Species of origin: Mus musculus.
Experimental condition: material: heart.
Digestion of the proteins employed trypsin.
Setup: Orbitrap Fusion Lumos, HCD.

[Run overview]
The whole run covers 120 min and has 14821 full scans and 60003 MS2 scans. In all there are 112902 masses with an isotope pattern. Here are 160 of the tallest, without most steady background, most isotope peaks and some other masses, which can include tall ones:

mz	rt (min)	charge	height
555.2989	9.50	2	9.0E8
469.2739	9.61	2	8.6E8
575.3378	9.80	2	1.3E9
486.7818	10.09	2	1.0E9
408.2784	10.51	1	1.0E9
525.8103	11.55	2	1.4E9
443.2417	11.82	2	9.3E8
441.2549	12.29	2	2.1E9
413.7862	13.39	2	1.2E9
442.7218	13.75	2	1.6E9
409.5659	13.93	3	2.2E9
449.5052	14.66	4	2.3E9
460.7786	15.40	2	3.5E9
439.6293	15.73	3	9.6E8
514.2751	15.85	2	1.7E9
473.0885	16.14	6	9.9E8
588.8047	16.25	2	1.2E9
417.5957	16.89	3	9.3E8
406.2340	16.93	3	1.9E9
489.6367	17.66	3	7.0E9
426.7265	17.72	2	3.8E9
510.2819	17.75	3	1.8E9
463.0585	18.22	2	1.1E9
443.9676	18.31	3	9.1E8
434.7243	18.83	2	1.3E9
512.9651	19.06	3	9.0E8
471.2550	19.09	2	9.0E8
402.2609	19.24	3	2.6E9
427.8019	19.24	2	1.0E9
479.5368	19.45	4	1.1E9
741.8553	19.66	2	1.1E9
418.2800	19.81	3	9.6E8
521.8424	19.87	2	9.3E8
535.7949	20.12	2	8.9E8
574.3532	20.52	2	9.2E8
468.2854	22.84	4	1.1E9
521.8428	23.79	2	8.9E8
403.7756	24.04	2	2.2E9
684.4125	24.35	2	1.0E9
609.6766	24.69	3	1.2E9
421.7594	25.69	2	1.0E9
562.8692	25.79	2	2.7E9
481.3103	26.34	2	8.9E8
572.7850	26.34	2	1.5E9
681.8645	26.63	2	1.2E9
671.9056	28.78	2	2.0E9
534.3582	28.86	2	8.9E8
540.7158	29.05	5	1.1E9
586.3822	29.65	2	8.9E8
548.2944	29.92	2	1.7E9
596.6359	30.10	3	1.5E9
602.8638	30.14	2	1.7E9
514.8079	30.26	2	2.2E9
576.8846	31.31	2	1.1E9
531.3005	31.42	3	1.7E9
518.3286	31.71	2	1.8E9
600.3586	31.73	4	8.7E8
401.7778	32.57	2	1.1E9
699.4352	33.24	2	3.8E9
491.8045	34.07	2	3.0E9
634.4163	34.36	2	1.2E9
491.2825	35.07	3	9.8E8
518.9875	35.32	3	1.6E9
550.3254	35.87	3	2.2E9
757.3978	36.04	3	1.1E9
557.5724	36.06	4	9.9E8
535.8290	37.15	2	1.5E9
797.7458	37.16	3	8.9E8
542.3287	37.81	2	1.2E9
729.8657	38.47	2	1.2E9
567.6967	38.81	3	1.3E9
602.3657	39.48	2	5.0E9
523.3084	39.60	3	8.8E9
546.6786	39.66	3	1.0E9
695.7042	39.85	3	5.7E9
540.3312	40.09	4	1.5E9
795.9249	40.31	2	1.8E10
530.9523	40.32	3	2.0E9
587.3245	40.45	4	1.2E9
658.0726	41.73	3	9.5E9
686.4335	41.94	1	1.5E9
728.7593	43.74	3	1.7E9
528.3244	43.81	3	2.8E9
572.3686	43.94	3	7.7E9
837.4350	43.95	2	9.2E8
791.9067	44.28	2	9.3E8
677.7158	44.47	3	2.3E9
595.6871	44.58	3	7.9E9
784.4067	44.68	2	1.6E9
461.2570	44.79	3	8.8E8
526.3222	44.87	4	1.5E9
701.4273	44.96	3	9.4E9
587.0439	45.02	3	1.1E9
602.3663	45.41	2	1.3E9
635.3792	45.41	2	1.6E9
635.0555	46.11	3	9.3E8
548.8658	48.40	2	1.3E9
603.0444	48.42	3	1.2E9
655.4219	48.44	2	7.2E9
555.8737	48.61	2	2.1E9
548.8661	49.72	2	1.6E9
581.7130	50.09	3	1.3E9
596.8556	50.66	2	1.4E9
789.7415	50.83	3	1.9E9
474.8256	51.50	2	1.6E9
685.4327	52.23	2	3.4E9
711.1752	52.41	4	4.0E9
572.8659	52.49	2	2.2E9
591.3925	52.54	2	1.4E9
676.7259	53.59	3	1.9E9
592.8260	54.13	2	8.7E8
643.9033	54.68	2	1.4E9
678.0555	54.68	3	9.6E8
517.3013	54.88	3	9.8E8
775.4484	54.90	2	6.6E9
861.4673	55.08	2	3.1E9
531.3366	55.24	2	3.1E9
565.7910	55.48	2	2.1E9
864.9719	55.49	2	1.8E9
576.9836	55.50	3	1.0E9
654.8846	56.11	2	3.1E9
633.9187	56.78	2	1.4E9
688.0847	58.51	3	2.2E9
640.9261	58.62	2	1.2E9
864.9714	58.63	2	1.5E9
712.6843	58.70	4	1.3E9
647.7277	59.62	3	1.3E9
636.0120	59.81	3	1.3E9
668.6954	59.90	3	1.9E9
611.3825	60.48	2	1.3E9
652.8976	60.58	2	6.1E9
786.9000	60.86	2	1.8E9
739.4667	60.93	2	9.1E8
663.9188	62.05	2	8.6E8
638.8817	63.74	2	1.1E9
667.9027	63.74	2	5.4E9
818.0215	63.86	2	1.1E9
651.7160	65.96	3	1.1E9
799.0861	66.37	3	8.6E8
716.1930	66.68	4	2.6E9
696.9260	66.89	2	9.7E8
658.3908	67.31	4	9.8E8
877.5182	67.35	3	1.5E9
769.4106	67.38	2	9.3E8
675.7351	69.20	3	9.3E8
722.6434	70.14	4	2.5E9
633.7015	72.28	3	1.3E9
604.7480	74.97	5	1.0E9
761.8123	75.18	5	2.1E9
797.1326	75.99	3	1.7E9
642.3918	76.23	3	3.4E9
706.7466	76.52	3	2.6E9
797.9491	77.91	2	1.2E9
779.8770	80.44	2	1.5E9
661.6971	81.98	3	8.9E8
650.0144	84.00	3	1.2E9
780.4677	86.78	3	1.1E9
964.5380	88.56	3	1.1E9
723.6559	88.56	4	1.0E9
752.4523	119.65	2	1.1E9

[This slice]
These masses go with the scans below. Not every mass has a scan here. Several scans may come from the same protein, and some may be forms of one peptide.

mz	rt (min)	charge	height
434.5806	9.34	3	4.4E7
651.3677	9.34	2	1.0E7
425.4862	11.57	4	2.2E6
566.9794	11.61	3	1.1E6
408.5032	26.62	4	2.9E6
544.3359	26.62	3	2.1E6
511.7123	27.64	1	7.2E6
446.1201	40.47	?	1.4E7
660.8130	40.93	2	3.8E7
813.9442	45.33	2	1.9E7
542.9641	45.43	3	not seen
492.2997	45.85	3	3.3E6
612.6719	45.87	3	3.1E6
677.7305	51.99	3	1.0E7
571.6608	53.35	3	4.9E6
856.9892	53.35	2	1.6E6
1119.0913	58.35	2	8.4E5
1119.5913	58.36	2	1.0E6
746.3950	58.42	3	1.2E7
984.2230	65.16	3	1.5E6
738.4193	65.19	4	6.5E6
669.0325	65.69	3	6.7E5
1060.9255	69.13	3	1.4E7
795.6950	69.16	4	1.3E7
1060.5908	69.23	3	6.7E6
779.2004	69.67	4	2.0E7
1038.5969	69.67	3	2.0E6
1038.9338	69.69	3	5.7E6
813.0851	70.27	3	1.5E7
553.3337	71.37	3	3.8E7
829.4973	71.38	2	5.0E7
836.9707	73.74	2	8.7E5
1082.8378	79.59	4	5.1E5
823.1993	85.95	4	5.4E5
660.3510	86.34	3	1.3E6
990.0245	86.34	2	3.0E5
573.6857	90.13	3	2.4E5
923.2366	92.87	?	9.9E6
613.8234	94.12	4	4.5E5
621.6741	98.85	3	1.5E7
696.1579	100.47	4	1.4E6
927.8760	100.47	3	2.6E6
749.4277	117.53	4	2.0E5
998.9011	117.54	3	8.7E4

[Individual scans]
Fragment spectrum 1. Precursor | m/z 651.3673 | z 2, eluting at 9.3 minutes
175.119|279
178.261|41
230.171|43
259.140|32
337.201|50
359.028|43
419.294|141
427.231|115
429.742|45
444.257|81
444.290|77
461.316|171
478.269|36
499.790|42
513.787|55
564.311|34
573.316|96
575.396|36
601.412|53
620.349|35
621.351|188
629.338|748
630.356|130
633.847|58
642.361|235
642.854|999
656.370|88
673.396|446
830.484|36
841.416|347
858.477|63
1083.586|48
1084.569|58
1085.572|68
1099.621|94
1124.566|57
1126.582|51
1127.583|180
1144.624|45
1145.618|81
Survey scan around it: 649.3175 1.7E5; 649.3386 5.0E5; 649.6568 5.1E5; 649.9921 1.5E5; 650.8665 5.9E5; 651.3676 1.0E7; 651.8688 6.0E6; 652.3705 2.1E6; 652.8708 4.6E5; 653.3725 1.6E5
Interpreted peaks: parent-NH3 2+ = 642.85; y6 = 629.34; b3 = 673.40; y8 = 841.42; y1 = 175.12; parent-H2O 2+ = 642.36; b1 = 461.32; y4-NH3 = 427.23; b3-NH3 = 656.37; y4 = 444.26; b5 = 858.48; b7 2+ = 513.79; b5 2+ = 429.74; a5 = 830.48; b6 2+ = 478.27; b8 2+ = 564.31; y2-NH3 = 259.14
Possible identities:
1) (tmtpro)-RPDGQPATR - 99%
From: Basement membrane-specific heparan sulfate proteoglycan core protein (Hspg2, Q05793)

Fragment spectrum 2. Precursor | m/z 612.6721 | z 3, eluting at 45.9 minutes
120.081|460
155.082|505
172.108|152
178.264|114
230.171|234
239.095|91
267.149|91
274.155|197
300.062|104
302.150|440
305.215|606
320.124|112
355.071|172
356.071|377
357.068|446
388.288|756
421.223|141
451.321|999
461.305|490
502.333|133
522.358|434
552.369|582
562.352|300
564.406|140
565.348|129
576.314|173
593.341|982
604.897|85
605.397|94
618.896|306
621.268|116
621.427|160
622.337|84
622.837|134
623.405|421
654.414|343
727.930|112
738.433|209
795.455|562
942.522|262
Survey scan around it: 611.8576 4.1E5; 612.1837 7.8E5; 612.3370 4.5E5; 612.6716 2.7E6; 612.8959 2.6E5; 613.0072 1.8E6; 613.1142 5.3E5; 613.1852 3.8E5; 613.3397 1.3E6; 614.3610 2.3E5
Interpreted peaks: y1 = 451.32; b2 = 593.34; tag ion = 305.22; y2 = 552.37; y5 = 795.46; internal PG = 155.08; Imm-F = 120.08; internal PGF = 302.15; y3 = 623.41; y6 = 942.52; y4 = 738.43; b2-NH3 = 576.31; a2 = 565.35; internal PGFFGD = 621.27; internal FGD = 320.12; y3-H2O = 605.40; y9 2+ = 622.34
Possible identities:
1) C(cam)K(tmtpro)PGFFGDATK(tmtpro) - 99%
From: Basement membrane-specific heparan sulfate proteoglycan core protein (Hspg2, Q05793)

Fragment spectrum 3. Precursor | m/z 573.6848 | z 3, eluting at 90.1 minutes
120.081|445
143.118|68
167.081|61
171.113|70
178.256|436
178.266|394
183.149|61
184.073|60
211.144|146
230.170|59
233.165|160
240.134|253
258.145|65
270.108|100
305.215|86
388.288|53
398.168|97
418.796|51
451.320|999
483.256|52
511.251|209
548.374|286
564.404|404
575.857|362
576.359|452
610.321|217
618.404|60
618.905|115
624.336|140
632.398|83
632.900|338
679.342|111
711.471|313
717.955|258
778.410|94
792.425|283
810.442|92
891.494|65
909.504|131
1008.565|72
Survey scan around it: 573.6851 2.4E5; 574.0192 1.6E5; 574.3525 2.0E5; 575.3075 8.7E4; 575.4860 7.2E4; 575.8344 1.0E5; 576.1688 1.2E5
Interpreted peaks: y1 = 451.32; Imm-F = 120.08; y2 = 564.40; y3 = 711.47; b8-H2O = 792.43; internal PGDQIV = 610.32; b5 = 511.25; b2 = 211.14; b6 = 624.34; b9 = 909.50; internal PGD = 270.11; internal PGDQ = 398.17; b8 = 810.44; tag ion = 305.22; b10 = 1008.57; b9-H2O = 891.49; a2 = 183.15; a5 = 483.26
Possible identities:
1) IPGDQIVSVVFIK(tmtpro) - 99%
From: Basement membrane-specific heparan sulfate proteoglycan core protein (Hspg2, Q05793)

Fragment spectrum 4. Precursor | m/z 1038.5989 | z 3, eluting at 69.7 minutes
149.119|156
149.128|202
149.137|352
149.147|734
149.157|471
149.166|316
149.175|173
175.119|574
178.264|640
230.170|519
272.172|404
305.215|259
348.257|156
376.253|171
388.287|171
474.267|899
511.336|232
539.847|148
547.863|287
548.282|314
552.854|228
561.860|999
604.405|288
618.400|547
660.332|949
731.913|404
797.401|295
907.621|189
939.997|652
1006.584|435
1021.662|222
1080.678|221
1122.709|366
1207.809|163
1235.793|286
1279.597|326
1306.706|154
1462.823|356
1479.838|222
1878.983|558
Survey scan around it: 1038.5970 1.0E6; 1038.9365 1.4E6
Interpreted peaks: b5 2+ = 561.86; y6 = 660.33; y4 = 474.27; y15 2+ = 940.00; y1 = 175.12; y15 = 1878.98; b6 2+ = 618.40; y11 2+ = 731.91; b5 = 1122.71; y11 = 1462.82; b6 = 1235.79; tag ion = 305.22; b4 2+ = 511.34; b5-H2O 2+ = 552.85; b4 = 1021.66; b3 = 907.62; b1 = 376.25; a1 = 348.26
Possible identities:
1) (tmtpro)-AK(tmtpro)VNTIPGFDGVVK(tmtpro)DADEAVR - 99%
From: Propionyl-CoA carboxylase alpha chain, mitochondrial (Pcca, Q91ZA3)

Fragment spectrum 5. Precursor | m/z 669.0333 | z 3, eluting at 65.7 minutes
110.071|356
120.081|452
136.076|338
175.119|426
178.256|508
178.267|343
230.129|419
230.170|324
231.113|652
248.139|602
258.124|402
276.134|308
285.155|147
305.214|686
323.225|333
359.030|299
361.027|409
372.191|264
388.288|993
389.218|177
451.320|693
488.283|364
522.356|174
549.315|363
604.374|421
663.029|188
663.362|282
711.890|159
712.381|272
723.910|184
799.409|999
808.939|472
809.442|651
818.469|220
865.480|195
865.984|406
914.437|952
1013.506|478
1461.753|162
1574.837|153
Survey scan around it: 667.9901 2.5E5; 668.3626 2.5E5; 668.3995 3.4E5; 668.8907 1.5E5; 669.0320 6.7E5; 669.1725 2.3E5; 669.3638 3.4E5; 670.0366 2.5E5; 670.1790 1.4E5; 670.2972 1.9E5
Interpreted peaks: y7 = 799.41; y8 = 914.44; tag ion = 305.21; y12 2+ M+1 = 809.44; a2 = 248.14; y9 = 1013.51; y12 2+ = 808.94; Imm-F = 120.08; y1 = 175.12; internal GNK(tmtpro) = 604.37; b2-H2O = 258.12; b6-NH3 2+ = 488.28; y5 = 549.32; Imm-Y = 136.08; b2 = 276.13; parent-NH3 3+ = 663.36; y6 = 712.38; b3-NH3 = 372.19; y13 2+ = 865.48; parent-H2O 3+ = 663.03; b3 = 389.22; internal LGN = 285.16
Possible identities:
1) QFLGNK(tmtpro)VDSYGGFLR - 99%
From: Basement membrane-specific heparan sulfate proteoglycan core protein (Hspg2, Q05793)

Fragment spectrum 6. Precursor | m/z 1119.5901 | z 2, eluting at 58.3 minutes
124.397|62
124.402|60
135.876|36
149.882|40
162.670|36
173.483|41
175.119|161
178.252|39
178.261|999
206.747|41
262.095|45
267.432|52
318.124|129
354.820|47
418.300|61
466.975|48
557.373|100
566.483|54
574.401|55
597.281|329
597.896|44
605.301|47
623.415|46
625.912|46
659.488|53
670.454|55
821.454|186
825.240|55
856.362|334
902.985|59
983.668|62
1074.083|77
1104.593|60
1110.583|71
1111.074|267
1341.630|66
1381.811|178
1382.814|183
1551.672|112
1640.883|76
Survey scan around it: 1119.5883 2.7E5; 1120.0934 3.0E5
Interpreted peaks: y7 = 856.36; y4 = 597.28; b10 M+1 = 1382.81; b10 = 1381.81; y1 = 175.12; y2-NH3 = 318.12; b2-NH3 = 557.37; b13 = 1640.88; parent-NH3 2+ = 1110.58; b1 = 418.30; b2 = 574.40; b3-NH3 = 670.45; a3 = 659.49
Possible identities:
1) (tmtpro)-LRLPQVSPADSGDYVC(cam)R selected as M+1 - 90%
From: a variant or close relative of Basement membrane-specific heparan sulfate proteoglycan core protein (Hspg2, Q05793)

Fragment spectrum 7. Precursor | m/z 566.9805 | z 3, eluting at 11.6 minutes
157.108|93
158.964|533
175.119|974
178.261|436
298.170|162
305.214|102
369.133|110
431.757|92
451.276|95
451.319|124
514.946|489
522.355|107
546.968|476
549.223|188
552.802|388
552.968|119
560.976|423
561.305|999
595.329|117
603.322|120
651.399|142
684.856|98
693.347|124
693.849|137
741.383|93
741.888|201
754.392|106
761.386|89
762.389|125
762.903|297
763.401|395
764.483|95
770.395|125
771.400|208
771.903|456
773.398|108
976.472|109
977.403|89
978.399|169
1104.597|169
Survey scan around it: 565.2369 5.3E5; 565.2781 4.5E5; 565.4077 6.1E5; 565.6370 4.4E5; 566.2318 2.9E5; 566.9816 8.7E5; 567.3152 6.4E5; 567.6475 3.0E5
Interpreted peaks: parent-NH3 3+ = 561.31; y1 = 175.12; parent-H2O 3+ = 560.98; b10 2+ M+1 = 763.40; b7 2+ = 552.80; b10 2+ = 762.90; b7 = 1104.60; y4 2+ = 298.17; b8 2+ = 603.32; y4 = 595.33; b10-NH3 2+ = 754.39; tag ion = 305.21; b9 2+ = 684.86; y1-H2O = 157.11
Possible identities:
1) (tmtpro)-RTAQEVDTYRR - 85%
2) anything else - 15%
From: Probable ATP-dependent RNA helicase DDX5 (Ddx5, Q61656)

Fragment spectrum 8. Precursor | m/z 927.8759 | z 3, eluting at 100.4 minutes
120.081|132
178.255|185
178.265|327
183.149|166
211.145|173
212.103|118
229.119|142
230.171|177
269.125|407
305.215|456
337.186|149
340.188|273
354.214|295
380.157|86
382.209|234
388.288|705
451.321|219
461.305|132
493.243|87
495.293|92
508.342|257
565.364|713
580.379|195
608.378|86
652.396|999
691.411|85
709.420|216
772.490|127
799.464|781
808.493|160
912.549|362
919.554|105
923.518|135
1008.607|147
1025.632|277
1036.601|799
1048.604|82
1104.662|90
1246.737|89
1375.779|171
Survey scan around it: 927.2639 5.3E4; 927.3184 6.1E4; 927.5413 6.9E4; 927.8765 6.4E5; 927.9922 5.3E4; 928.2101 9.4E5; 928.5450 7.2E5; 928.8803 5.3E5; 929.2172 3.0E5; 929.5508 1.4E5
Interpreted peaks: y4 = 652.40; b6 = 1036.60; y5 = 799.46; y3 = 565.36; tag ion = 305.22; internal PNG = 269.13; y6 = 912.55; y7 = 1025.63; internal PLE = 340.19; y2 = 508.34; internal PNGI = 382.21; y1 = 451.32; internal EFK(tmtpro) = 709.42; internal FK(tmtpro) = 580.38; internal PL = 211.15; b9 = 1375.78; internal PL-CO = 183.15; internal VEFK(tmtpro) = 808.49; y7-NH3 = 1008.61; b2 = 229.12; Imm-F = 120.08; internal K(tmtpro)PLE = 772.49; internal PN = 212.10; internal PNGIL = 495.29; b8 = 1246.74; internal PNGILL = 608.38; internal EFK(tmtpro)-H2O = 691.41
Possible identities:
1) LDVEFK(tmtpro)PLEPNGILLFSGGK(tmtpro) - 99%
From: Basement membrane-specific heparan sulfate proteoglycan core protein (Hspg2, Q05793)

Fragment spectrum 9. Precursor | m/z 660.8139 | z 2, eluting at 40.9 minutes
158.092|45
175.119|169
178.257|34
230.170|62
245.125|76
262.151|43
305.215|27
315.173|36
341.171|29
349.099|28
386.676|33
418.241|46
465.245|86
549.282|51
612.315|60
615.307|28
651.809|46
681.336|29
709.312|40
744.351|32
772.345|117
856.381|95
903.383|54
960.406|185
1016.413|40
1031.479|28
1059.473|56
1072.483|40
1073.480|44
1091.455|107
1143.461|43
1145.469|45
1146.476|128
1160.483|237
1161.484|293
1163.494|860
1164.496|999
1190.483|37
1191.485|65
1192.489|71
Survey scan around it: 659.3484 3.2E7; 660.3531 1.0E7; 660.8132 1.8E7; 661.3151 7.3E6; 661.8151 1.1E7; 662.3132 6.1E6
Interpreted peaks: b5 = 960.41; y1 = 175.12; b3 = 772.35; y7 = 856.38; b1 = 465.25; y2-NH3 = 245.13; b2 = 612.32; b6 = 1059.47; b4 = 903.38; y5 = 549.28; y4 = 418.24; parent-H2O 2+ = 651.81; y1-NH3 = 158.09; y2 = 262.15; y6 = 709.31; a3 = 744.35; internal C(cam)MG = 349.10; a6 = 1031.48; tag ion = 305.22
Possible identities:
1) (tmtpro)-C(cam)FC(cam)MGVSR - 99%
From: Basement membrane-specific heparan sulfate proteoglycan core protein (Hspg2, Q05793)

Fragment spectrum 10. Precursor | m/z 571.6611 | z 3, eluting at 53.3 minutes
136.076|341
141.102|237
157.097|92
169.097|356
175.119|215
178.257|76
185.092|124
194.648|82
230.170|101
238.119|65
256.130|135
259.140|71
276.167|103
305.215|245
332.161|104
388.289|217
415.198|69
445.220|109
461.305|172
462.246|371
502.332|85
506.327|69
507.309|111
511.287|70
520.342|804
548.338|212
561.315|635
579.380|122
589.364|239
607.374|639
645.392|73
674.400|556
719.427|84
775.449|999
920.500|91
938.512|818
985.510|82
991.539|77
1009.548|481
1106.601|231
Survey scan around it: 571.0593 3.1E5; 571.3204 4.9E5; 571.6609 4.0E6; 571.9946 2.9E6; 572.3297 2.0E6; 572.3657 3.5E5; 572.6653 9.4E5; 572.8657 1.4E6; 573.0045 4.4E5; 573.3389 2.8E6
Interpreted peaks: b2 = 520.34; b3 = 607.37; y4 = 561.32; y5 = 674.40; y8 = 1009.55; y3 = 462.25; internal PA = 169.10; Imm-Y = 136.08; tag ion = 305.22; b3-H2O = 589.36; internal PA-CO = 141.10; y9 = 1106.60; y1 = 175.12; internal SPA = 256.13; internal SP = 185.09; a3 = 579.38; y3-NH3 = 445.22; internal PAY = 332.16; y2 = 276.17; internal SP-CO = 157.10; b2-H2O = 502.33; y8-H2O = 991.54; y2-NH3 = 259.14; b7-H2O 2+ = 511.29; internal SPA-H2O = 238.12
Possible identities:
1) SK(tmtpro)SPAYTLVWTR - 99%
From: Basement membrane-specific heparan sulfate proteoglycan core protein (Hspg2, Q05793)

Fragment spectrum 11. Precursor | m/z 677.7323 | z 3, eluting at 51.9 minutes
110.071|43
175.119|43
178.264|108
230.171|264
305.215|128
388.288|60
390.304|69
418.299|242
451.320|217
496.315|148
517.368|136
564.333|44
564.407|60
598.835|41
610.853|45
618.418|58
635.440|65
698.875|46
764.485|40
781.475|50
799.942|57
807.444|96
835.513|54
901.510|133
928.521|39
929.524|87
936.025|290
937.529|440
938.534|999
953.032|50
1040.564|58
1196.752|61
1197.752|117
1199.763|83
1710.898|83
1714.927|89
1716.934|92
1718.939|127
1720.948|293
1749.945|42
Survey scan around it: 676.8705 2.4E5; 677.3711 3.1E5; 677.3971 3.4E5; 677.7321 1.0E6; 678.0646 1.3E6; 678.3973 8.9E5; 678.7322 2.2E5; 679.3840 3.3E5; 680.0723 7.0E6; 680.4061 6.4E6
Interpreted peaks: b1 = 418.30; y1 = 451.32; y6 2+ = 496.32; b2 = 517.37; tag ion = 305.22; y12 2+ = 807.44; a1 = 390.30; y3 = 635.44; y2 = 564.41; b3 = 618.42; b7 = 1040.56; y5 = 835.51; b4 = 781.48; b10 2+ = 698.88; b8 2+ = 598.84; y4 = 764.49
Possible identities:
1) (tmtpro)-LVTYGSDRAEALK(tmtpro) - 99%
From: Propionyl-CoA carboxylase alpha chain, mitochondrial (Pcca, Q91ZA3)

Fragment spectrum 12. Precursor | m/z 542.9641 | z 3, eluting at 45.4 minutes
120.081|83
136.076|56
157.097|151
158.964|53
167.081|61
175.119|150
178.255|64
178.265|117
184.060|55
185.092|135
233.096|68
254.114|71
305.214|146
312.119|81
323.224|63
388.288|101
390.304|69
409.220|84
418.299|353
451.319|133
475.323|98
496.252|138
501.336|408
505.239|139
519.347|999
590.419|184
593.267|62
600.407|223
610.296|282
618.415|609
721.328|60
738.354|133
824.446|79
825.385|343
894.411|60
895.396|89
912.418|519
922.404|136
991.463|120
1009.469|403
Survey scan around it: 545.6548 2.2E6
Interpreted peaks: b2 = 519.35; b3 = 618.42; y8 = 912.42; b2-H2O = 501.34; y9 = 1009.47; b1 = 418.30; y7 = 825.39; y5 = 610.30; b3-H2O = 600.41; a3 = 590.42; internal PS-CO = 157.10; y1 = 175.12; tag ion = 305.21; y9 2+ = 505.24; y4 = 496.25; internal PS = 185.09; y6 = 738.35; y9-H2O = 991.46; y8-NH3 = 895.40; y3 = 409.22; Imm-F = 120.08; a1 = 390.30; y5-NH3 = 593.27; internal PS-H2O = 167.08; y8-H2O = 894.41; y6-NH3 = 721.33
Possible identities:
1) (tmtpro)-LTVPSSQNSSFR - 99%
From: Basement membrane-specific heparan sulfate proteoglycan core protein (Hspg2, Q05793)

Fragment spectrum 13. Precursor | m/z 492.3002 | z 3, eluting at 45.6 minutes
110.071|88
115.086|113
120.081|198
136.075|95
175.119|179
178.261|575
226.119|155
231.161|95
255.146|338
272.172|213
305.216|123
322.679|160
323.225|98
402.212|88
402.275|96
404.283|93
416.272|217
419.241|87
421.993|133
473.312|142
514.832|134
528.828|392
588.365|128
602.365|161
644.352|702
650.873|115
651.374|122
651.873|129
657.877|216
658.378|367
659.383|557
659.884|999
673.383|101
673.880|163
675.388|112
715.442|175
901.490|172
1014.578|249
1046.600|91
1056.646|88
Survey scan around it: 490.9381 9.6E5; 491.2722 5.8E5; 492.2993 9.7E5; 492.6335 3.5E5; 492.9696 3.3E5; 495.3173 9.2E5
Interpreted peaks: y5 = 644.35; b7 2+ = 528.83; y2-NH3 = 255.15; y9 = 1014.58; b5 2+ = 416.27; y2 = 272.17; Imm-F = 120.08; y1 = 175.12; b4-NH3 = 715.44; y8 = 901.49; b8 2+ = 602.37; y5 2+ = 322.68; internal PQ = 226.12; tag ion = 305.22; b1 2+ = 231.16; y3-NH3 = 402.21; b7 = 1056.65; y3 = 419.24
Possible identities:
1) (tmtpro)-RLGTVPQFPR - 99%
From: Basement membrane-specific heparan sulfate proteoglycan core protein (Hspg2, Q05793)

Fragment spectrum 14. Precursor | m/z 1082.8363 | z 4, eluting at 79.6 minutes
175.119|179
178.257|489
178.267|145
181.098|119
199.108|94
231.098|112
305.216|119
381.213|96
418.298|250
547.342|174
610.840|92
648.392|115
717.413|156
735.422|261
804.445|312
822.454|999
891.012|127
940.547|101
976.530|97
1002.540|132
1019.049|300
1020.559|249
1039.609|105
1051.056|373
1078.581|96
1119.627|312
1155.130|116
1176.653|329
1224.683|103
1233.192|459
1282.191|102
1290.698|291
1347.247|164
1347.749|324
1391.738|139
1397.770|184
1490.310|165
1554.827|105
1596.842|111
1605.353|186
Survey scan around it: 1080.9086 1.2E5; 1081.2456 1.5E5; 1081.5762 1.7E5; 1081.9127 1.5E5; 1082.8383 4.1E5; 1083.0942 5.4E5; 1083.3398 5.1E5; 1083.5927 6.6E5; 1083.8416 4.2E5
Interpreted peaks: b5 = 822.45; y18 2+ = 1233.19; y17 2+ = 1176.65; y20 2+ M+1 = 1347.75; b5-H2O = 804.45; b8 = 1119.63; y19 2+ = 1290.70; b4 = 735.42; b1 = 418.30; b7 = 1020.56; y25 2+ = 1605.35; y21 2+ = 1397.77; y1 = 175.12; b2 = 547.34; y23 2+ = 1490.31; y20 2+ = 1347.25; b4-H2O = 717.41; b7-H2O = 1002.54; y12 2+ = 891.01; internal PT-H2O = 181.10; tag ion = 305.22; b3 = 648.39; internal ET = 231.10; y25-NH3 2+ = 1596.84; y15 2+ = 1039.61; y24 2+ = 1554.83; y18-NH3 2+ = 1224.68; y19-NH3 2+ = 1282.19; y13 2+ = 940.55; parent-NH3 4+ = 1078.58; internal PT = 199.11
Possible identities:
1) (tmtpro)-IETSSPTVTEGQTLDLNC(cam)VVVGRPQATITWYK(tmtpro)R - 99%
From: a variant or close relative of Basement membrane-specific heparan sulfate proteoglycan core protein (Hspg2, Q05793)

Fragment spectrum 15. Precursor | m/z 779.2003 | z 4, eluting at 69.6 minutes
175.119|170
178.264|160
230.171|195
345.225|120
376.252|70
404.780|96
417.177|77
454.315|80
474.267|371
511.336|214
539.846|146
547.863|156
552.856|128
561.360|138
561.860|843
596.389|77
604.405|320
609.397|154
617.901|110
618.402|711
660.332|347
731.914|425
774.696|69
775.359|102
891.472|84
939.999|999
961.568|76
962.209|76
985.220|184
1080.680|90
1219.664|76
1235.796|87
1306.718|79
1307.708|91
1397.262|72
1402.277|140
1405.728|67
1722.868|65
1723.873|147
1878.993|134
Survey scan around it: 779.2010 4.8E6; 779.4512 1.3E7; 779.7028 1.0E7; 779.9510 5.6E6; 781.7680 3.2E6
Same neutral mass as scan 4, at another charge and at about the same time. Shared peaks include scan 4's b6, b6 2+, y1, y4, y6, y11 2+, y15 and y15 2+.
Interpreted peaks: y15 2+ = 940.00; b5 2+ = 561.86; b6 2+ = 618.40; y11 2+ = 731.91; y4 = 474.27; y6 = 660.33; b4 2+ = 511.34; y1 = 175.12; b6-H2O 2+ = 609.40; y15 = 1878.99; b5-H2O 2+ = 552.86; y3 = 345.23; y7 = 775.36; b2 2+ = 404.78; b6 = 1235.80; y14 2+ = 891.47; b3 2+ = 454.32; y9 = 1306.72; internal PGFD = 417.18; b1 = 376.25; parent-H2O 4+ = 774.70
Possible identities:
1) (tmtpro)-AK(tmtpro)VNTIPGFDGVVK(tmtpro)DADEAVR - 99%
From: Propionyl-CoA carboxylase alpha chain, mitochondrial (Pcca, Q91ZA3)

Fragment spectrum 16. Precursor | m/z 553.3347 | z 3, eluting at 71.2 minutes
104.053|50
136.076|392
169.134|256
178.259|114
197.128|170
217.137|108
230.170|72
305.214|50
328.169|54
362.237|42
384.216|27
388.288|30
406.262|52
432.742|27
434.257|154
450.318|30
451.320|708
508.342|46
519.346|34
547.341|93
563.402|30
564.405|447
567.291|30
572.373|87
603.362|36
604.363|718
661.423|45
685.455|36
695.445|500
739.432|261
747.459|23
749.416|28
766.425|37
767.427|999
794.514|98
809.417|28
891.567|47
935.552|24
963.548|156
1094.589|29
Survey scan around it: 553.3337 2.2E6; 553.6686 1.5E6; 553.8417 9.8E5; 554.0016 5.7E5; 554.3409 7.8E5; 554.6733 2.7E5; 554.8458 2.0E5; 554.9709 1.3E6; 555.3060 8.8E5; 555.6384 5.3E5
Interpreted peaks: b4 = 767.43; b3 = 604.36; y1 = 451.32; y3 = 695.45; y2 = 564.41; Imm-Y = 136.08; a4 = 739.43; internal PV-CO = 169.13; internal PV = 197.13; b6 = 963.55; b1 = 434.26; y4 = 794.51; b2 = 547.34; internal PVM = 328.17; a1 = 406.26; Imm-M = 104.05; tag ion = 305.21; y5 = 891.57; a2 = 519.35; b7 = 1094.59; b4-H2O = 749.42; a6 = 935.55
Possible identities:
1) (tmtpro)-EIGYPVMIK(tmtpro) - 99%
From: Propionyl-CoA carboxylase alpha chain, mitochondrial (Pcca, Q91ZA3)

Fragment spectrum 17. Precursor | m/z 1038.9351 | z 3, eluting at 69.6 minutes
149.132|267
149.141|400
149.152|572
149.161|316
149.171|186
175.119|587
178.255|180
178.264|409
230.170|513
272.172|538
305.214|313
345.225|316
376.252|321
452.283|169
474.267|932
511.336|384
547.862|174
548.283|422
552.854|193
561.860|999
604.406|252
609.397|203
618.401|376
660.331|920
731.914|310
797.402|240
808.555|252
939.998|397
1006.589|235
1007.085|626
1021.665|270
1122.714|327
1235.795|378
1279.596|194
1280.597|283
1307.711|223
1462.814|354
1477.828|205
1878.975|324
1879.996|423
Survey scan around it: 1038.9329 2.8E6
Interpreted peaks: b5 2+ = 561.86; y4 = 474.27; y6 = 660.33; y1 = 175.12; y15 2+ = 940.00; b4 2+ = 511.34; b6 = 1235.80; b6 2+ = 618.40; y11 = 1462.81; b5 = 1122.71; y15 = 1878.98; b1 = 376.25; y3 = 345.23; tag ion = 305.21; y11 2+ = 731.91; b4 = 1021.67; b2 = 808.56; b6-H2O 2+ = 609.40; b5-H2O 2+ = 552.85
Possible identities:
1) (tmtpro)-AK(tmtpro)VNTIPGFDGVVK(tmtpro)DADEAVR selected as M+1 - 99%
From: Propionyl-CoA carboxylase alpha chain, mitochondrial (Pcca, Q91ZA3)

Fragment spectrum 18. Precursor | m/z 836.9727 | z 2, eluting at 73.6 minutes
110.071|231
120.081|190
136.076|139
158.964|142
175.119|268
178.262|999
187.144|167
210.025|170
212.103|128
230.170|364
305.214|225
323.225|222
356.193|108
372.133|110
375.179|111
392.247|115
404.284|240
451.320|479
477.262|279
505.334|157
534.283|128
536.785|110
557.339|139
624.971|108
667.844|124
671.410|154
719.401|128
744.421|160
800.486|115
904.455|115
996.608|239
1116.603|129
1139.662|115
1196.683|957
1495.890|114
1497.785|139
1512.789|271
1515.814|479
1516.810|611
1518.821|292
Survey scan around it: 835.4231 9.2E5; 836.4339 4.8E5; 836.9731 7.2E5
Interpreted peaks: y11 = 1196.68; b2 = 477.26; y1 = 175.12; tag ion = 305.21; b5 = 744.42; y5 = 557.34; b8 = 1116.60; b3 = 534.28; b6 = 904.46; y10 = 1139.66; y3-NH3 = 356.19
Possible identities:
1) (tmtpro)-GDGPIC(cam)LVLAPTR - 99%
From: Probable ATP-dependent RNA helicase DDX5 (Ddx5, Q61656) (or a close relative)

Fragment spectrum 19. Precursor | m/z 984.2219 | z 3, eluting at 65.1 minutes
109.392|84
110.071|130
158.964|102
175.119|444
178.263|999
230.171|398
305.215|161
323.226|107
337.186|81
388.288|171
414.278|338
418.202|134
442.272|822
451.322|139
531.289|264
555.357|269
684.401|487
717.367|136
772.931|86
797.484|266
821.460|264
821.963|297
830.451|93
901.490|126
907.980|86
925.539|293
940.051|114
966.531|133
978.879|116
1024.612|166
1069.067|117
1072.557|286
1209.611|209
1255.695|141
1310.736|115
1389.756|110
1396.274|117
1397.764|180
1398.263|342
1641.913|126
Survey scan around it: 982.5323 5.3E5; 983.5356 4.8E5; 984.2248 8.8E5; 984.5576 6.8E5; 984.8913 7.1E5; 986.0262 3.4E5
Interpreted peaks: b1 = 442.27; b3 = 684.40; y1 = 175.12; a1 = 414.28; y11 2+ M+1 = 821.96; b5 = 925.54; y9 = 1072.56; b2 = 555.36; b4 = 797.48; y4 = 531.29; y11 2+ = 821.46; y10 = 1209.61; b6 = 1024.61; tag ion = 305.22; y5 = 717.37; y3 = 418.20; Imm-H = 110.07; y7 = 901.49; y11 = 1641.91; y16-NH3 2+ = 1069.07; b11 2+ = 940.05; y6 = 830.45
Possible identities:
1) (tmtpro)-HIEIQVLGDK(tmtpro)HGNALWLNER - 99%
From: Propionyl-CoA carboxylase alpha chain, mitochondrial (Pcca, Q91ZA3)

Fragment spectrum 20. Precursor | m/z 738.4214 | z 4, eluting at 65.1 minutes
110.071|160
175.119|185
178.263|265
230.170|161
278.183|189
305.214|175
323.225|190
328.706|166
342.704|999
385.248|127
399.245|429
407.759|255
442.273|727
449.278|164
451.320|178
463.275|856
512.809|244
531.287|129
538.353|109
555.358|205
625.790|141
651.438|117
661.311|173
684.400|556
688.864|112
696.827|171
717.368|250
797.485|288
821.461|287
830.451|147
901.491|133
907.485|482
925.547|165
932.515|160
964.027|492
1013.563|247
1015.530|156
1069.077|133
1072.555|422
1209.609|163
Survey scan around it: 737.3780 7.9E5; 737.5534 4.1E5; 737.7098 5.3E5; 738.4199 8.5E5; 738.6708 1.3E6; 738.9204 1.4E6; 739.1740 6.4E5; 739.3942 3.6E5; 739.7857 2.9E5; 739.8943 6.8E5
Same neutral mass as scan 19, in a different charge state and at about the same time. The peaks in common include scan 19's y1, y4, y5, y6, y7, y9, y10 and y11 2+.
Interpreted peaks: b3 2+ = 342.70; b5 2+ = 463.28; b1 = 442.27; b3 = 684.40; y14 2+ = 964.03; y13 2+ = 907.49; b4 2+ = 399.25; y9 = 1072.56; b4 = 797.49; y11 2+ = 821.46; y5 = 717.37; y15 2+ = 1013.56; b6 2+ = 512.81; b2 = 555.36; b2 2+ = 278.18; y1 = 175.12; tag ion = 305.21; b5 = 925.55; y10 = 1209.61; Imm-H = 110.07; y8 = 1015.53; y6 = 830.45; y7 = 901.49; y16-NH3 2+ = 1069.08; y4 = 531.29
Possible identities:
1) (tmtpro)-HIEIQVLGDK(tmtpro)HGNALWLNER - 99%
From: Propionyl-CoA carboxylase alpha chain, mitochondrial (Pcca, Q91ZA3)

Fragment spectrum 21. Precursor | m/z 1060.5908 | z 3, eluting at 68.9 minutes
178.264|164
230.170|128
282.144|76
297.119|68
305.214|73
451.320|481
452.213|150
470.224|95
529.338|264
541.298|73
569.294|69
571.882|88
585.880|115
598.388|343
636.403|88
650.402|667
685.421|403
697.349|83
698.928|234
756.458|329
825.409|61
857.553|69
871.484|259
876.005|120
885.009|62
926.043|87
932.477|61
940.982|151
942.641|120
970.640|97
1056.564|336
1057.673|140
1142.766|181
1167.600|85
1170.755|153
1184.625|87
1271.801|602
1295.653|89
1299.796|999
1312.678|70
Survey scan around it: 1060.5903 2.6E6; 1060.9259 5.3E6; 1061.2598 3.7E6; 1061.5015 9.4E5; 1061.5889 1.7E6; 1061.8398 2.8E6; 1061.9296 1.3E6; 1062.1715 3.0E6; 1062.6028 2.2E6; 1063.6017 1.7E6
Interpreted peaks: b9 = 1299.80; b9 2+ = 650.40; a9 = 1271.80; y1 = 451.32; y3 = 685.42; y2 = 598.39; y7 = 1056.56; y4 = 756.46; b7 2+ = 529.34; y5 = 871.48; b10 2+ = 698.93; a8 = 1142.77; b8 = 1170.76; y15 2+ = 940.98; b7 = 1057.67; a6 = 942.64; b14-H2O 2+ = 876.01; b8 2+ = 585.88; b6 = 970.64; internal PPSST = 470.22; y9-NH3 = 1295.65; y8 = 1184.63; y8-NH3 = 1167.60; internal PPS = 282.14; tag ion = 305.21; y9 = 1312.68; internal PPSSTV = 569.29; b5 = 857.55; b14 2+ = 885.01; y15-NH3 2+ = 932.48
Possible identities:
1) (tmtpro)-LRSPVISIEPPSSTVQQGQDASFK(tmtpro) - 99%
From: Basement membrane-specific heparan sulfate proteoglycan core protein (Hspg2, Q05793)

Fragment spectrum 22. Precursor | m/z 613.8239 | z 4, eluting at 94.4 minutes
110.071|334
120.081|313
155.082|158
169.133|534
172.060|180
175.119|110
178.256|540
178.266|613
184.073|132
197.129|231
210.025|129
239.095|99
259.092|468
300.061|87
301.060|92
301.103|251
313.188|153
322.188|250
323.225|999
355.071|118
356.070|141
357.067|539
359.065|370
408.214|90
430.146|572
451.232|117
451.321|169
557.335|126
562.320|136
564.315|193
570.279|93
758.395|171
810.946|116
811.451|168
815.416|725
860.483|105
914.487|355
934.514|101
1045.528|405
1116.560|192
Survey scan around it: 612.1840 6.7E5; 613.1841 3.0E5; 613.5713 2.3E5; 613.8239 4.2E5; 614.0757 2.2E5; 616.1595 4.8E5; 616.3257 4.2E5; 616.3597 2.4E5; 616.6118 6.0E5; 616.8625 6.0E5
Interpreted peaks: y7 = 815.42; y9 = 1045.53; y8 = 914.49; Imm-H = 110.07; Imm-F = 120.08; y2 = 322.19; y4 = 564.32; y10 = 1116.56; y6 = 758.40; y3 = 451.23; y1 = 175.12; y7 2+ = 408.21
Possible identities:
1) (tmtpro)-SGPVEDFVSLAMVGGHLEFR selected as M+1 - 90%
From: Basement membrane-specific heparan sulfate proteoglycan core protein (Hspg2, Q05793)

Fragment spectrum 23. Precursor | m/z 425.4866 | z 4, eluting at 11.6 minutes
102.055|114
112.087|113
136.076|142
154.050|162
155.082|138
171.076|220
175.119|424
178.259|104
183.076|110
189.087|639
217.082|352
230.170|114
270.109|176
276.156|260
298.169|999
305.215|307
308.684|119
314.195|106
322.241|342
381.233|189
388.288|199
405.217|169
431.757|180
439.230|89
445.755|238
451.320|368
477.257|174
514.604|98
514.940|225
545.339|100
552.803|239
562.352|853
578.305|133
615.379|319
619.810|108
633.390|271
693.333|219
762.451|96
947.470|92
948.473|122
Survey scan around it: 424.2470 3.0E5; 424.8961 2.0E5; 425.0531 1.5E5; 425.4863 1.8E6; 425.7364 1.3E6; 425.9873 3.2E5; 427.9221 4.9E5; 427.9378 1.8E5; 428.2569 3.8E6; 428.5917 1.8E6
Same neutral mass as scan 7, at another charge and at about the same time. The peaks in common include that scan's b7 2+, y1 and y4 2+.
Interpreted peaks: y4 2+ = 298.17; internal DT-CO = 189.09; y1 = 175.12; internal DT = 217.08; tag ion = 305.22; b7 2+ = 552.80; b5 2+ = 445.76; y5-NH3 = 693.33; b4 2+ = 381.23; y3-NH3 = 477.26; y6 2+ = 405.22; Imm-Y = 136.08; y4-NH3 = 578.31; Imm-E = 102.06; Imm-R-NH3 = 112.09; y10 2+ = 619.81; y2-NH3 = 314.20; b2-NH3 = 545.34
Possible identities:
1) (tmtpro)-RTAQEVDTYRR - 99%
From: Probable ATP-dependent RNA helicase DDX5 (Ddx5, Q61656)

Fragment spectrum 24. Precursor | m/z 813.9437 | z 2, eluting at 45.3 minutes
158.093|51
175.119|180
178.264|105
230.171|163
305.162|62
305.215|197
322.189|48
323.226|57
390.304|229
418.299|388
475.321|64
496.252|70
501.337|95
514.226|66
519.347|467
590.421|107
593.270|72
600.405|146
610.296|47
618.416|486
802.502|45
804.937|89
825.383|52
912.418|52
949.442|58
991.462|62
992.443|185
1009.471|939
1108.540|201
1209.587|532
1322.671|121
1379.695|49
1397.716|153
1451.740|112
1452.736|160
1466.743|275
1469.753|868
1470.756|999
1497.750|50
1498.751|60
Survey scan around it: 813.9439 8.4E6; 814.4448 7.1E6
The same neutral mass as scan 12, in a different charge state and at about the same time. The peaks in common include that scan's b2, b3, y1, y4, y5, y7, y8 and y9.
Interpreted peaks: y9 = 1009.47; y11 = 1209.59; b3 = 618.42; b2 = 519.35; b1 = 418.30; a1 = 390.30; y10 = 1108.54; tag ion = 305.22; y9-NH3 = 992.44; y1 = 175.12; b3-H2O = 600.41; a3 = 590.42; b2-H2O = 501.34; parent-H2O 2+ = 804.94; y5-NH3 = 593.27; y4 = 496.25; internal PSSQN = 514.23; y2-NH3 = 305.16; y9-H2O = 991.46; y8 = 912.42; y7 = 825.38; y1-NH3 = 158.09; y2 = 322.19; y5 = 610.30; b5 = 802.50
Possible identities:
1) (tmtpro)-LTVPSSQNSSFR - 99%
From: Basement membrane-specific heparan sulfate proteoglycan core protein (Hspg2, Q05793)

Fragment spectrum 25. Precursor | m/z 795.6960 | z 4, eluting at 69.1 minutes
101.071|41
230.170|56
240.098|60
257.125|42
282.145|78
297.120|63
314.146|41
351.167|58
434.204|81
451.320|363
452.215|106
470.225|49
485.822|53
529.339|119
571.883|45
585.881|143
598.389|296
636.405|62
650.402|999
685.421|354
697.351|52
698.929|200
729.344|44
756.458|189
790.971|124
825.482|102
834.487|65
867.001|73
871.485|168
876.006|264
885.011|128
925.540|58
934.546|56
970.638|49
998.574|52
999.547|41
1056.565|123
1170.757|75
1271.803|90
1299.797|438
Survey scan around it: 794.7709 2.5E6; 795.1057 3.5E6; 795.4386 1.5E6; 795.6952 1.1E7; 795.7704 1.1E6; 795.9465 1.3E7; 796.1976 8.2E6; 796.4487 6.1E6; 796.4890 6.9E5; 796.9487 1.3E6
Same neutral mass as scan 21, at another charge and at about the same time. The peaks in common include that scan's b10 2+, b14 2+, y1, y2, y3, y4, y5 and y7.
Interpreted peaks: b9 2+ = 650.40; b9 = 1299.80; y1 = 451.32; y3 = 685.42; y2 = 598.39; b14-H2O 2+ = 876.01; b10 2+ = 698.93; y4 = 756.46; y5 = 871.49; b8 2+ = 585.88; b14 2+ = 885.01; b12 2+ = 790.97; y7 = 1056.57; b7 2+ = 529.34; b13-H2O 2+ = 825.48; a9 = 1271.80; internal PPS = 282.15; b8 = 1170.76; b13 2+ = 834.49; b15-H2O 2+ = 925.54; b15 2+ = 934.55; b6 2+ = 485.82; b16 2+ = 998.57; internal PPSST = 470.23; b6 = 970.64; internal QQ = 257.13; internal QQG = 314.15; y6 = 999.55; Imm-Q = 101.07
Possible identities:
1) (tmtpro)-LRSPVISIEPPSSTVQQGQDASFK(tmtpro) - 99%
From: Basement membrane-specific heparan sulfate proteoglycan core protein (Hspg2, Q05793)

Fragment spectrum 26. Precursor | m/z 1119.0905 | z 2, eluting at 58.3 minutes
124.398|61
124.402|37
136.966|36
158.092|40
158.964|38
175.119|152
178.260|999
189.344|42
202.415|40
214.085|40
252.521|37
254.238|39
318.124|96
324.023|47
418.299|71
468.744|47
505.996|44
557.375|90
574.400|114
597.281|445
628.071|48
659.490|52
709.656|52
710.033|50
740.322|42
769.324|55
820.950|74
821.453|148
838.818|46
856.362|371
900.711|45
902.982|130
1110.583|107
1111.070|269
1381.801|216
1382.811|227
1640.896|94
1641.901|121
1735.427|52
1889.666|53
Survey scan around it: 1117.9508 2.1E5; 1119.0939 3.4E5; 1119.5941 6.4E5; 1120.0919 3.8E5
Interpreted peaks: y4 = 597.28; y7 = 856.36; b10 M+1 = 1382.81; b10 = 1381.80; y1 = 175.12; b13 M+1 = 1641.90; b2 = 574.40; parent-NH3 2+ = 1110.58; y2-NH3 = 318.12; b13 = 1640.90; b2-NH3 = 557.38; b13 2+ = 820.95; b1 = 418.30; y6 = 769.32; a3 = 659.49; y1-NH3 = 158.09
Possible identities:
1) (tmtpro)-LRLPQVSPADSGDYVC(cam)R - 90%
From: a variant or close relative of Basement membrane-specific heparan sulfate proteoglycan core protein (Hspg2, Q05793)

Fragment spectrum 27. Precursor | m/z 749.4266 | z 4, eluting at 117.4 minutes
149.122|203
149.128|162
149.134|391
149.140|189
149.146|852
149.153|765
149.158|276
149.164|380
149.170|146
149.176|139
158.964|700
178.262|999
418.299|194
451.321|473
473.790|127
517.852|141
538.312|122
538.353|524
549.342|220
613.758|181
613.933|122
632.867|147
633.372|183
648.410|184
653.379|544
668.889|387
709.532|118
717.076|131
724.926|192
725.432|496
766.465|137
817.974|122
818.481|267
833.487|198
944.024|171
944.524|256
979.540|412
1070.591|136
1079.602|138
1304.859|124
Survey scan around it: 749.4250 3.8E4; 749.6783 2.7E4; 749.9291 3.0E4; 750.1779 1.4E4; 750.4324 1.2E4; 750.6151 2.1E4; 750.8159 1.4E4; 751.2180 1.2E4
Interpreted peaks: y3 = 653.38; y2 = 538.35; y1 = 451.32; b15 2+ = 979.54; b14 2+ M+1 = 944.52; b2 = 549.34; b5 = 833.49; b1 = 418.30; b3 = 648.41; b14 2+ = 944.02; b17 2+ = 1079.60; y4 = 766.47; b17-H2O 2+ = 1070.59
Possible identities:
1) (tmtpro)-IMVANIEEVLQRGEALSALDSK(tmtpro) - 99%
From: Vesicle-trafficking protein SEC22b (Sec22b, O08547)

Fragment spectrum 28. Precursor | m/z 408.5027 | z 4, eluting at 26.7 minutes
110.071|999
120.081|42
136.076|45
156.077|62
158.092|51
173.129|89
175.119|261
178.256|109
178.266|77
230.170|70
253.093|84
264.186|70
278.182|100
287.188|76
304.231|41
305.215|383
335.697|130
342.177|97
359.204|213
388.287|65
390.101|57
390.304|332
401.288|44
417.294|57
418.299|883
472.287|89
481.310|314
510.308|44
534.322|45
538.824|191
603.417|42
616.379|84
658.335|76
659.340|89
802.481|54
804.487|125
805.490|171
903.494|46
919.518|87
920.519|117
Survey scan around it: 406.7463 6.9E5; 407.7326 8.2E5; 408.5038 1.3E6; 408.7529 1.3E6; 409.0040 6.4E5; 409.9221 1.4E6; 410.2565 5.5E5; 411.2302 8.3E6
Interpreted peaks: Imm-H = 110.07; b1 = 418.30; tag ion = 305.22; a1 = 390.30; y6 2+ = 481.31; y1 = 175.12; y3 = 359.20; y7 2+ = 538.82; b3 2+ = 335.70; b2 2+ = 278.18; y3-NH3 = 342.18; y4 = 472.29; internal HN(deam) = 253.09; y1-NH3 = 158.09; internal GK(tmtpro)L = 603.42
Possible identities:
1) (tmtpro)-LHN(deam)GK(tmtpro)LPSR - 99%
From: Basement membrane-specific heparan sulfate proteoglycan core protein (Hspg2, Q05793)

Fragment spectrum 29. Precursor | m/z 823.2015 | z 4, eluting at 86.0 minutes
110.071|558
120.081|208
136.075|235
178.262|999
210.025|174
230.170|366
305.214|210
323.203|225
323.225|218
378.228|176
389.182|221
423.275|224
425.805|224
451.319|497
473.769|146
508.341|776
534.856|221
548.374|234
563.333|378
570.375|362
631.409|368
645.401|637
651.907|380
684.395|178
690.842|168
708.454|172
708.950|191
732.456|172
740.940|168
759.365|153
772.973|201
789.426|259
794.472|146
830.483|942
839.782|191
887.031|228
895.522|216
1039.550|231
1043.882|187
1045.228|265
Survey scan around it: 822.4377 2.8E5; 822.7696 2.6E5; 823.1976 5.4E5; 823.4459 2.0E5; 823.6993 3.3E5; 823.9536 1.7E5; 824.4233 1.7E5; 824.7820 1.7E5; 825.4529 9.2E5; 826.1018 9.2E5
Interpreted peaks: b9 2+ = 830.48; y2 = 508.34; y3 = 645.40; Imm-H = 110.07; y1 = 451.32; b6 2+ = 651.91; b5 2+ = 570.38; Imm-Y = 136.08; b10 2+ = 887.03; y3 2+ = 323.20; b2 2+ = 425.81; b4 2+ = 534.86; tag ion = 305.21; Imm-F = 120.08; b8 2+ = 772.97; b16 3+ = 839.78; b7 2+ M+1 = 708.95; b7 2+ = 708.45; y9 2+ = 690.84; y10 2+ = 759.37
Possible identities:
1) (tmtpro)-K(tmtpro)LAFAYLEDLHSEFDEQHGK(tmtpro) - 99%
From: Vesicle-trafficking protein SEC22b (Sec22b, O08547)

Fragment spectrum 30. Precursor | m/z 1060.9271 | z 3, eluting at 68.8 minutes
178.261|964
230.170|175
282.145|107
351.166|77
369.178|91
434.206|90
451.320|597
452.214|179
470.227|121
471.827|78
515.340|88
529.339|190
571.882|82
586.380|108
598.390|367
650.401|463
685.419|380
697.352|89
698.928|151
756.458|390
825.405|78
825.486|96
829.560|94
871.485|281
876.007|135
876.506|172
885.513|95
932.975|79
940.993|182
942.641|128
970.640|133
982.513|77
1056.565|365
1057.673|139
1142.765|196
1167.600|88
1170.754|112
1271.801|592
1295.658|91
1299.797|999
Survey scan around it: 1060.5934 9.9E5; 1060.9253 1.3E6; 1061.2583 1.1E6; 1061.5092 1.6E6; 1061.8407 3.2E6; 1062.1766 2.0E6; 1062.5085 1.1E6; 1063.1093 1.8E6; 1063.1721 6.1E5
Interpreted peaks: b9 = 1299.80; y1 = 451.32; a9 = 1271.80; b9 2+ = 650.40; y4 = 756.46; y3 = 685.42; y2 = 598.39; y7 = 1056.57; y5 = 871.49; a8 = 1142.77; b7 2+ = 529.34; y15 2+ = 940.99; b14-H2O 2+ M+1 = 876.51; b10 2+ = 698.93; b7 = 1057.67; b14-H2O 2+ = 876.01; b6 = 970.64; a6 = 942.64; internal PPSST = 470.23; b8 = 1170.75; internal PPS = 282.15; b13-H2O 2+ = 825.49; internal PPSS = 369.18; y9-NH3 = 1295.66; y8-NH3 = 1167.60; y6-NH3 = 982.51
Possible identities:
1) (tmtpro)-LRSPVISIEPPSSTVQQGQDASFK(tmtpro) selected as M+1 - 90%
From: Basement membrane-specific heparan sulfate proteoglycan core protein (Hspg2, Q05793)

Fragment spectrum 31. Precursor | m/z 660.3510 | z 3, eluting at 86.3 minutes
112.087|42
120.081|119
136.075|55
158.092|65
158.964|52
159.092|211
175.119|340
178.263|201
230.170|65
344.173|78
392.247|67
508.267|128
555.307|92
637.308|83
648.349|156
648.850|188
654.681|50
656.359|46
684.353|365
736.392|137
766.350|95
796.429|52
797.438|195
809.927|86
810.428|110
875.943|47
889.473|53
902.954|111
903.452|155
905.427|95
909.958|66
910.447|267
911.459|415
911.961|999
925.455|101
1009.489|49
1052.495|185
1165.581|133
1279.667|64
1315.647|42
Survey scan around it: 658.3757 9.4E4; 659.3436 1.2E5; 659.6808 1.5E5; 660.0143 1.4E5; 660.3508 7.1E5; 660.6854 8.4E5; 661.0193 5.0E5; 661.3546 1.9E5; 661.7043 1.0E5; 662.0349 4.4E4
Interpreted peaks: b3 = 684.35; y1 = 175.12; Imm-W = 159.09; b4 = 797.44; y9 2+ M+1 = 648.85; y7-NH3 = 1052.50; y9 2+ = 648.35; b9 2+ = 736.39; y8-NH3 = 1165.58; y3 = 508.27; Imm-F = 120.08; b10 2+ M+1 = 810.43; y5 = 766.35; y6-NH3 = 905.43; b2 = 555.31; b10 2+ = 809.93; y4 = 637.31; y2-NH3 = 344.17; b1 = 392.25; y1-NH3 = 158.09; Imm-Y = 136.08; parent-NH3 3+ = 654.68; a3 = 656.36; Imm-R-NH3 = 112.09
Possible identities:
1) (tmtpro)-SYEIIFREEFWR - 99%
From: Basement membrane-specific heparan sulfate proteoglycan core protein (Hspg2, Q05793)

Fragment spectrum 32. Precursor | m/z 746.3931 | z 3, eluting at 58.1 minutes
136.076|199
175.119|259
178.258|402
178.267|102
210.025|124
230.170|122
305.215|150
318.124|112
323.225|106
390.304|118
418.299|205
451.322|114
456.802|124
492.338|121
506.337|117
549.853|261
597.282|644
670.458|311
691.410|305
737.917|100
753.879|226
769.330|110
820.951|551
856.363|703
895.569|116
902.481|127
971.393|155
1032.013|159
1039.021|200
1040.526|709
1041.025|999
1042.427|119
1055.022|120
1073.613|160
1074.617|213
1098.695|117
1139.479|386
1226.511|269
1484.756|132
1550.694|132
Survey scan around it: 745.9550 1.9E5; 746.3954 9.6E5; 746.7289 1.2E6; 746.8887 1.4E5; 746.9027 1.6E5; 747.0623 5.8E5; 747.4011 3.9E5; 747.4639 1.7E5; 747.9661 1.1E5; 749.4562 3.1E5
Same neutral mass as scan 26, at another charge and at about the same time. The peaks in common include scan 26's b1, b13 2+, y1, y4, y6 and y7.
Interpreted peaks: y7 = 856.36; y4 = 597.28; b13 2+ = 820.95; y10 = 1139.48; b3-NH3 = 670.46; b10 2+ = 691.41; y11 = 1226.51; b7 2+ = 549.85; y1 = 175.12; b1 = 418.30; Imm-Y = 136.08; y8 = 971.39; tag ion = 305.22; y14 = 1550.69; b14 2+ = 902.48; b5 2+ = 456.80; y9 = 1042.43; a1 = 390.30; b6 2+ = 506.34; b7 = 1098.70; b5-NH3 = 895.57; y2-NH3 = 318.12; y6 = 769.33
Possible identities:
1) (tmtpro)-LRLPQVSPADSGDYVC(cam)R - 99%
From: a variant or close relative of Basement membrane-specific heparan sulfate proteoglycan core protein (Hspg2, Q05793)

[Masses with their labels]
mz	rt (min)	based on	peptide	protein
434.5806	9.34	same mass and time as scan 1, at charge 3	(tmtpro)-RPDGQPATR	Hspg2
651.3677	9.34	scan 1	(tmtpro)-RPDGQPATR	Hspg2
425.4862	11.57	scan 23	(tmtpro)-RTAQEVDTYRR	Ddx5
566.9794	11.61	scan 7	(tmtpro)-RTAQEVDTYRR	Ddx5
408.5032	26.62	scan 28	(tmtpro)-LHN(deam)GK(tmtpro)LPSR	Hspg2
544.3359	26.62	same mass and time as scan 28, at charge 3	(tmtpro)-LHN(deam)GK(tmtpro)LPSR	Hspg2
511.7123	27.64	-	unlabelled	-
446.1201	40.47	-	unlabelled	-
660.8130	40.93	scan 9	(tmtpro)-C(cam)FC(cam)MGVSR	Hspg2
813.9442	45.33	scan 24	(tmtpro)-LTVPSSQNSSFR	Hspg2
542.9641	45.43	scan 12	(tmtpro)-LTVPSSQNSSFR	Hspg2
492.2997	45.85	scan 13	(tmtpro)-RLGTVPQFPR	Hspg2
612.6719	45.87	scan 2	C(cam)K(tmtpro)PGFFGDATK(tmtpro)	Hspg2
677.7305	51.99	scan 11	(tmtpro)-LVTYGSDRAEALK(tmtpro)	Pcca
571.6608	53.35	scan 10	SK(tmtpro)SPAYTLVWTR	Hspg2
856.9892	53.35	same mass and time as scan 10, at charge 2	SK(tmtpro)SPAYTLVWTR	Hspg2
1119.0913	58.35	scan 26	(tmtpro)-LRLPQVSPADSGDYVC(cam)R	a variant or close relative of Hspg2
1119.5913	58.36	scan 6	(tmtpro)-LRLPQVSPADSGDYVC(cam)R selected as M+1	a variant or close relative of Hspg2
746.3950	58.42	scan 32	(tmtpro)-LRLPQVSPADSGDYVC(cam)R	a variant or close relative of Hspg2
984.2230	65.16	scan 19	(tmtpro)-HIEIQVLGDK(tmtpro)HGNALWLNER	Pcca
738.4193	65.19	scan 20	(tmtpro)-HIEIQVLGDK(tmtpro)HGNALWLNER	Pcca
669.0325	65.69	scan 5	QFLGNK(tmtpro)VDSYGGFLR	Hspg2
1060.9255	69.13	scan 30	(tmtpro)-LRSPVISIEPPSSTVQQGQDASFK(tmtpro) selected as M+1	Hspg2
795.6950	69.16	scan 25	(tmtpro)-LRSPVISIEPPSSTVQQGQDASFK(tmtpro)	Hspg2
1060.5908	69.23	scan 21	(tmtpro)-LRSPVISIEPPSSTVQQGQDASFK(tmtpro)	Hspg2
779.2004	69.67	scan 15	(tmtpro)-AK(tmtpro)VNTIPGFDGVVK(tmtpro)DADEAVR	Pcca
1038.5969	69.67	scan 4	(tmtpro)-AK(tmtpro)VNTIPGFDGVVK(tmtpro)DADEAVR	Pcca
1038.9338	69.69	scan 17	(tmtpro)-AK(tmtpro)VNTIPGFDGVVK(tmtpro)DADEAVR selected as M+1	Pcca
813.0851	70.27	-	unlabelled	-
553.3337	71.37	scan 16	(tmtpro)-EIGYPVMIK(tmtpro)	Pcca
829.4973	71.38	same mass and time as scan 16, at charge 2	(tmtpro)-EIGYPVMIK(tmtpro)	Pcca
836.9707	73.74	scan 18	(tmtpro)-GDGPIC(cam)LVLAPTR	Ddx5 (or a close relative)
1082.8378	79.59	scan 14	(tmtpro)-IETSSPTVTEGQTLDLNC(cam)VVVGRPQATITWYK(tmtpro)R	a variant or close relative of Hspg2
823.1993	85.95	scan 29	(tmtpro)-K(tmtpro)LAFAYLEDLHSEFDEQHGK(tmtpro)	Sec22b
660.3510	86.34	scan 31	(tmtpro)-SYEIIFREEFWR	Hspg2
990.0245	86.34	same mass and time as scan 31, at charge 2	(tmtpro)-SYEIIFREEFWR	Hspg2
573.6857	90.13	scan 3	IPGDQIVSVVFIK(tmtpro)	Hspg2
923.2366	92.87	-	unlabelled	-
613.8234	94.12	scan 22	(tmtpro)-SGPVEDFVSLAMVGGHLEFR selected as M+1	Hspg2
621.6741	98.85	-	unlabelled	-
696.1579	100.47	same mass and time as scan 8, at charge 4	LDVEFK(tmtpro)PLEPNGILLFSGGK(tmtpro)	Hspg2
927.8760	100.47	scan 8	LDVEFK(tmtpro)PLEPNGILLFSGGK(tmtpro)	Hspg2
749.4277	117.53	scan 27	(tmtpro)-IMVANIEEVLQRGEALSALDSK(tmtpro)	Sec22b
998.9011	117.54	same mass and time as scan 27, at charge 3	(tmtpro)-IMVANIEEVLQRGEALSALDSK(tmtpro)	Sec22b

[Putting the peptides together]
- Scans 1, 2, 3, 5, 6, 8, 9, 10, 12, 13, 14, 21, 22, 24, 25, 26, 28, 30, 31 and 32: 15 peptides of Basement membrane-specific heparan sulfate proteoglycan core protein (Hspg2, Q05793) or of its close relatives.
- Scans 4, 11, 15, 16, 17, 19 and 20: 4 peptides of Propionyl-CoA carboxylase alpha chain, mitochondrial (Pcca, Q91ZA3). These scans cover residues 183-203, 207-215, 265-284 and 448-460 of its 724 residues.
- Scans 7, 18 and 23: 2 peptides of Probable ATP-dependent RNA helicase DDX5 (Ddx5, Q61656). These scans cover residues 68-78 and 165-177 of its 614 residues. 1 of the peptides could also come from a close relative.
- Scans 27 and 29: 2 peptides of Vesicle-trafficking protein SEC22b (Sec22b, O08547). These scans cover residues 82-101 and 148-169 of its 215 residues.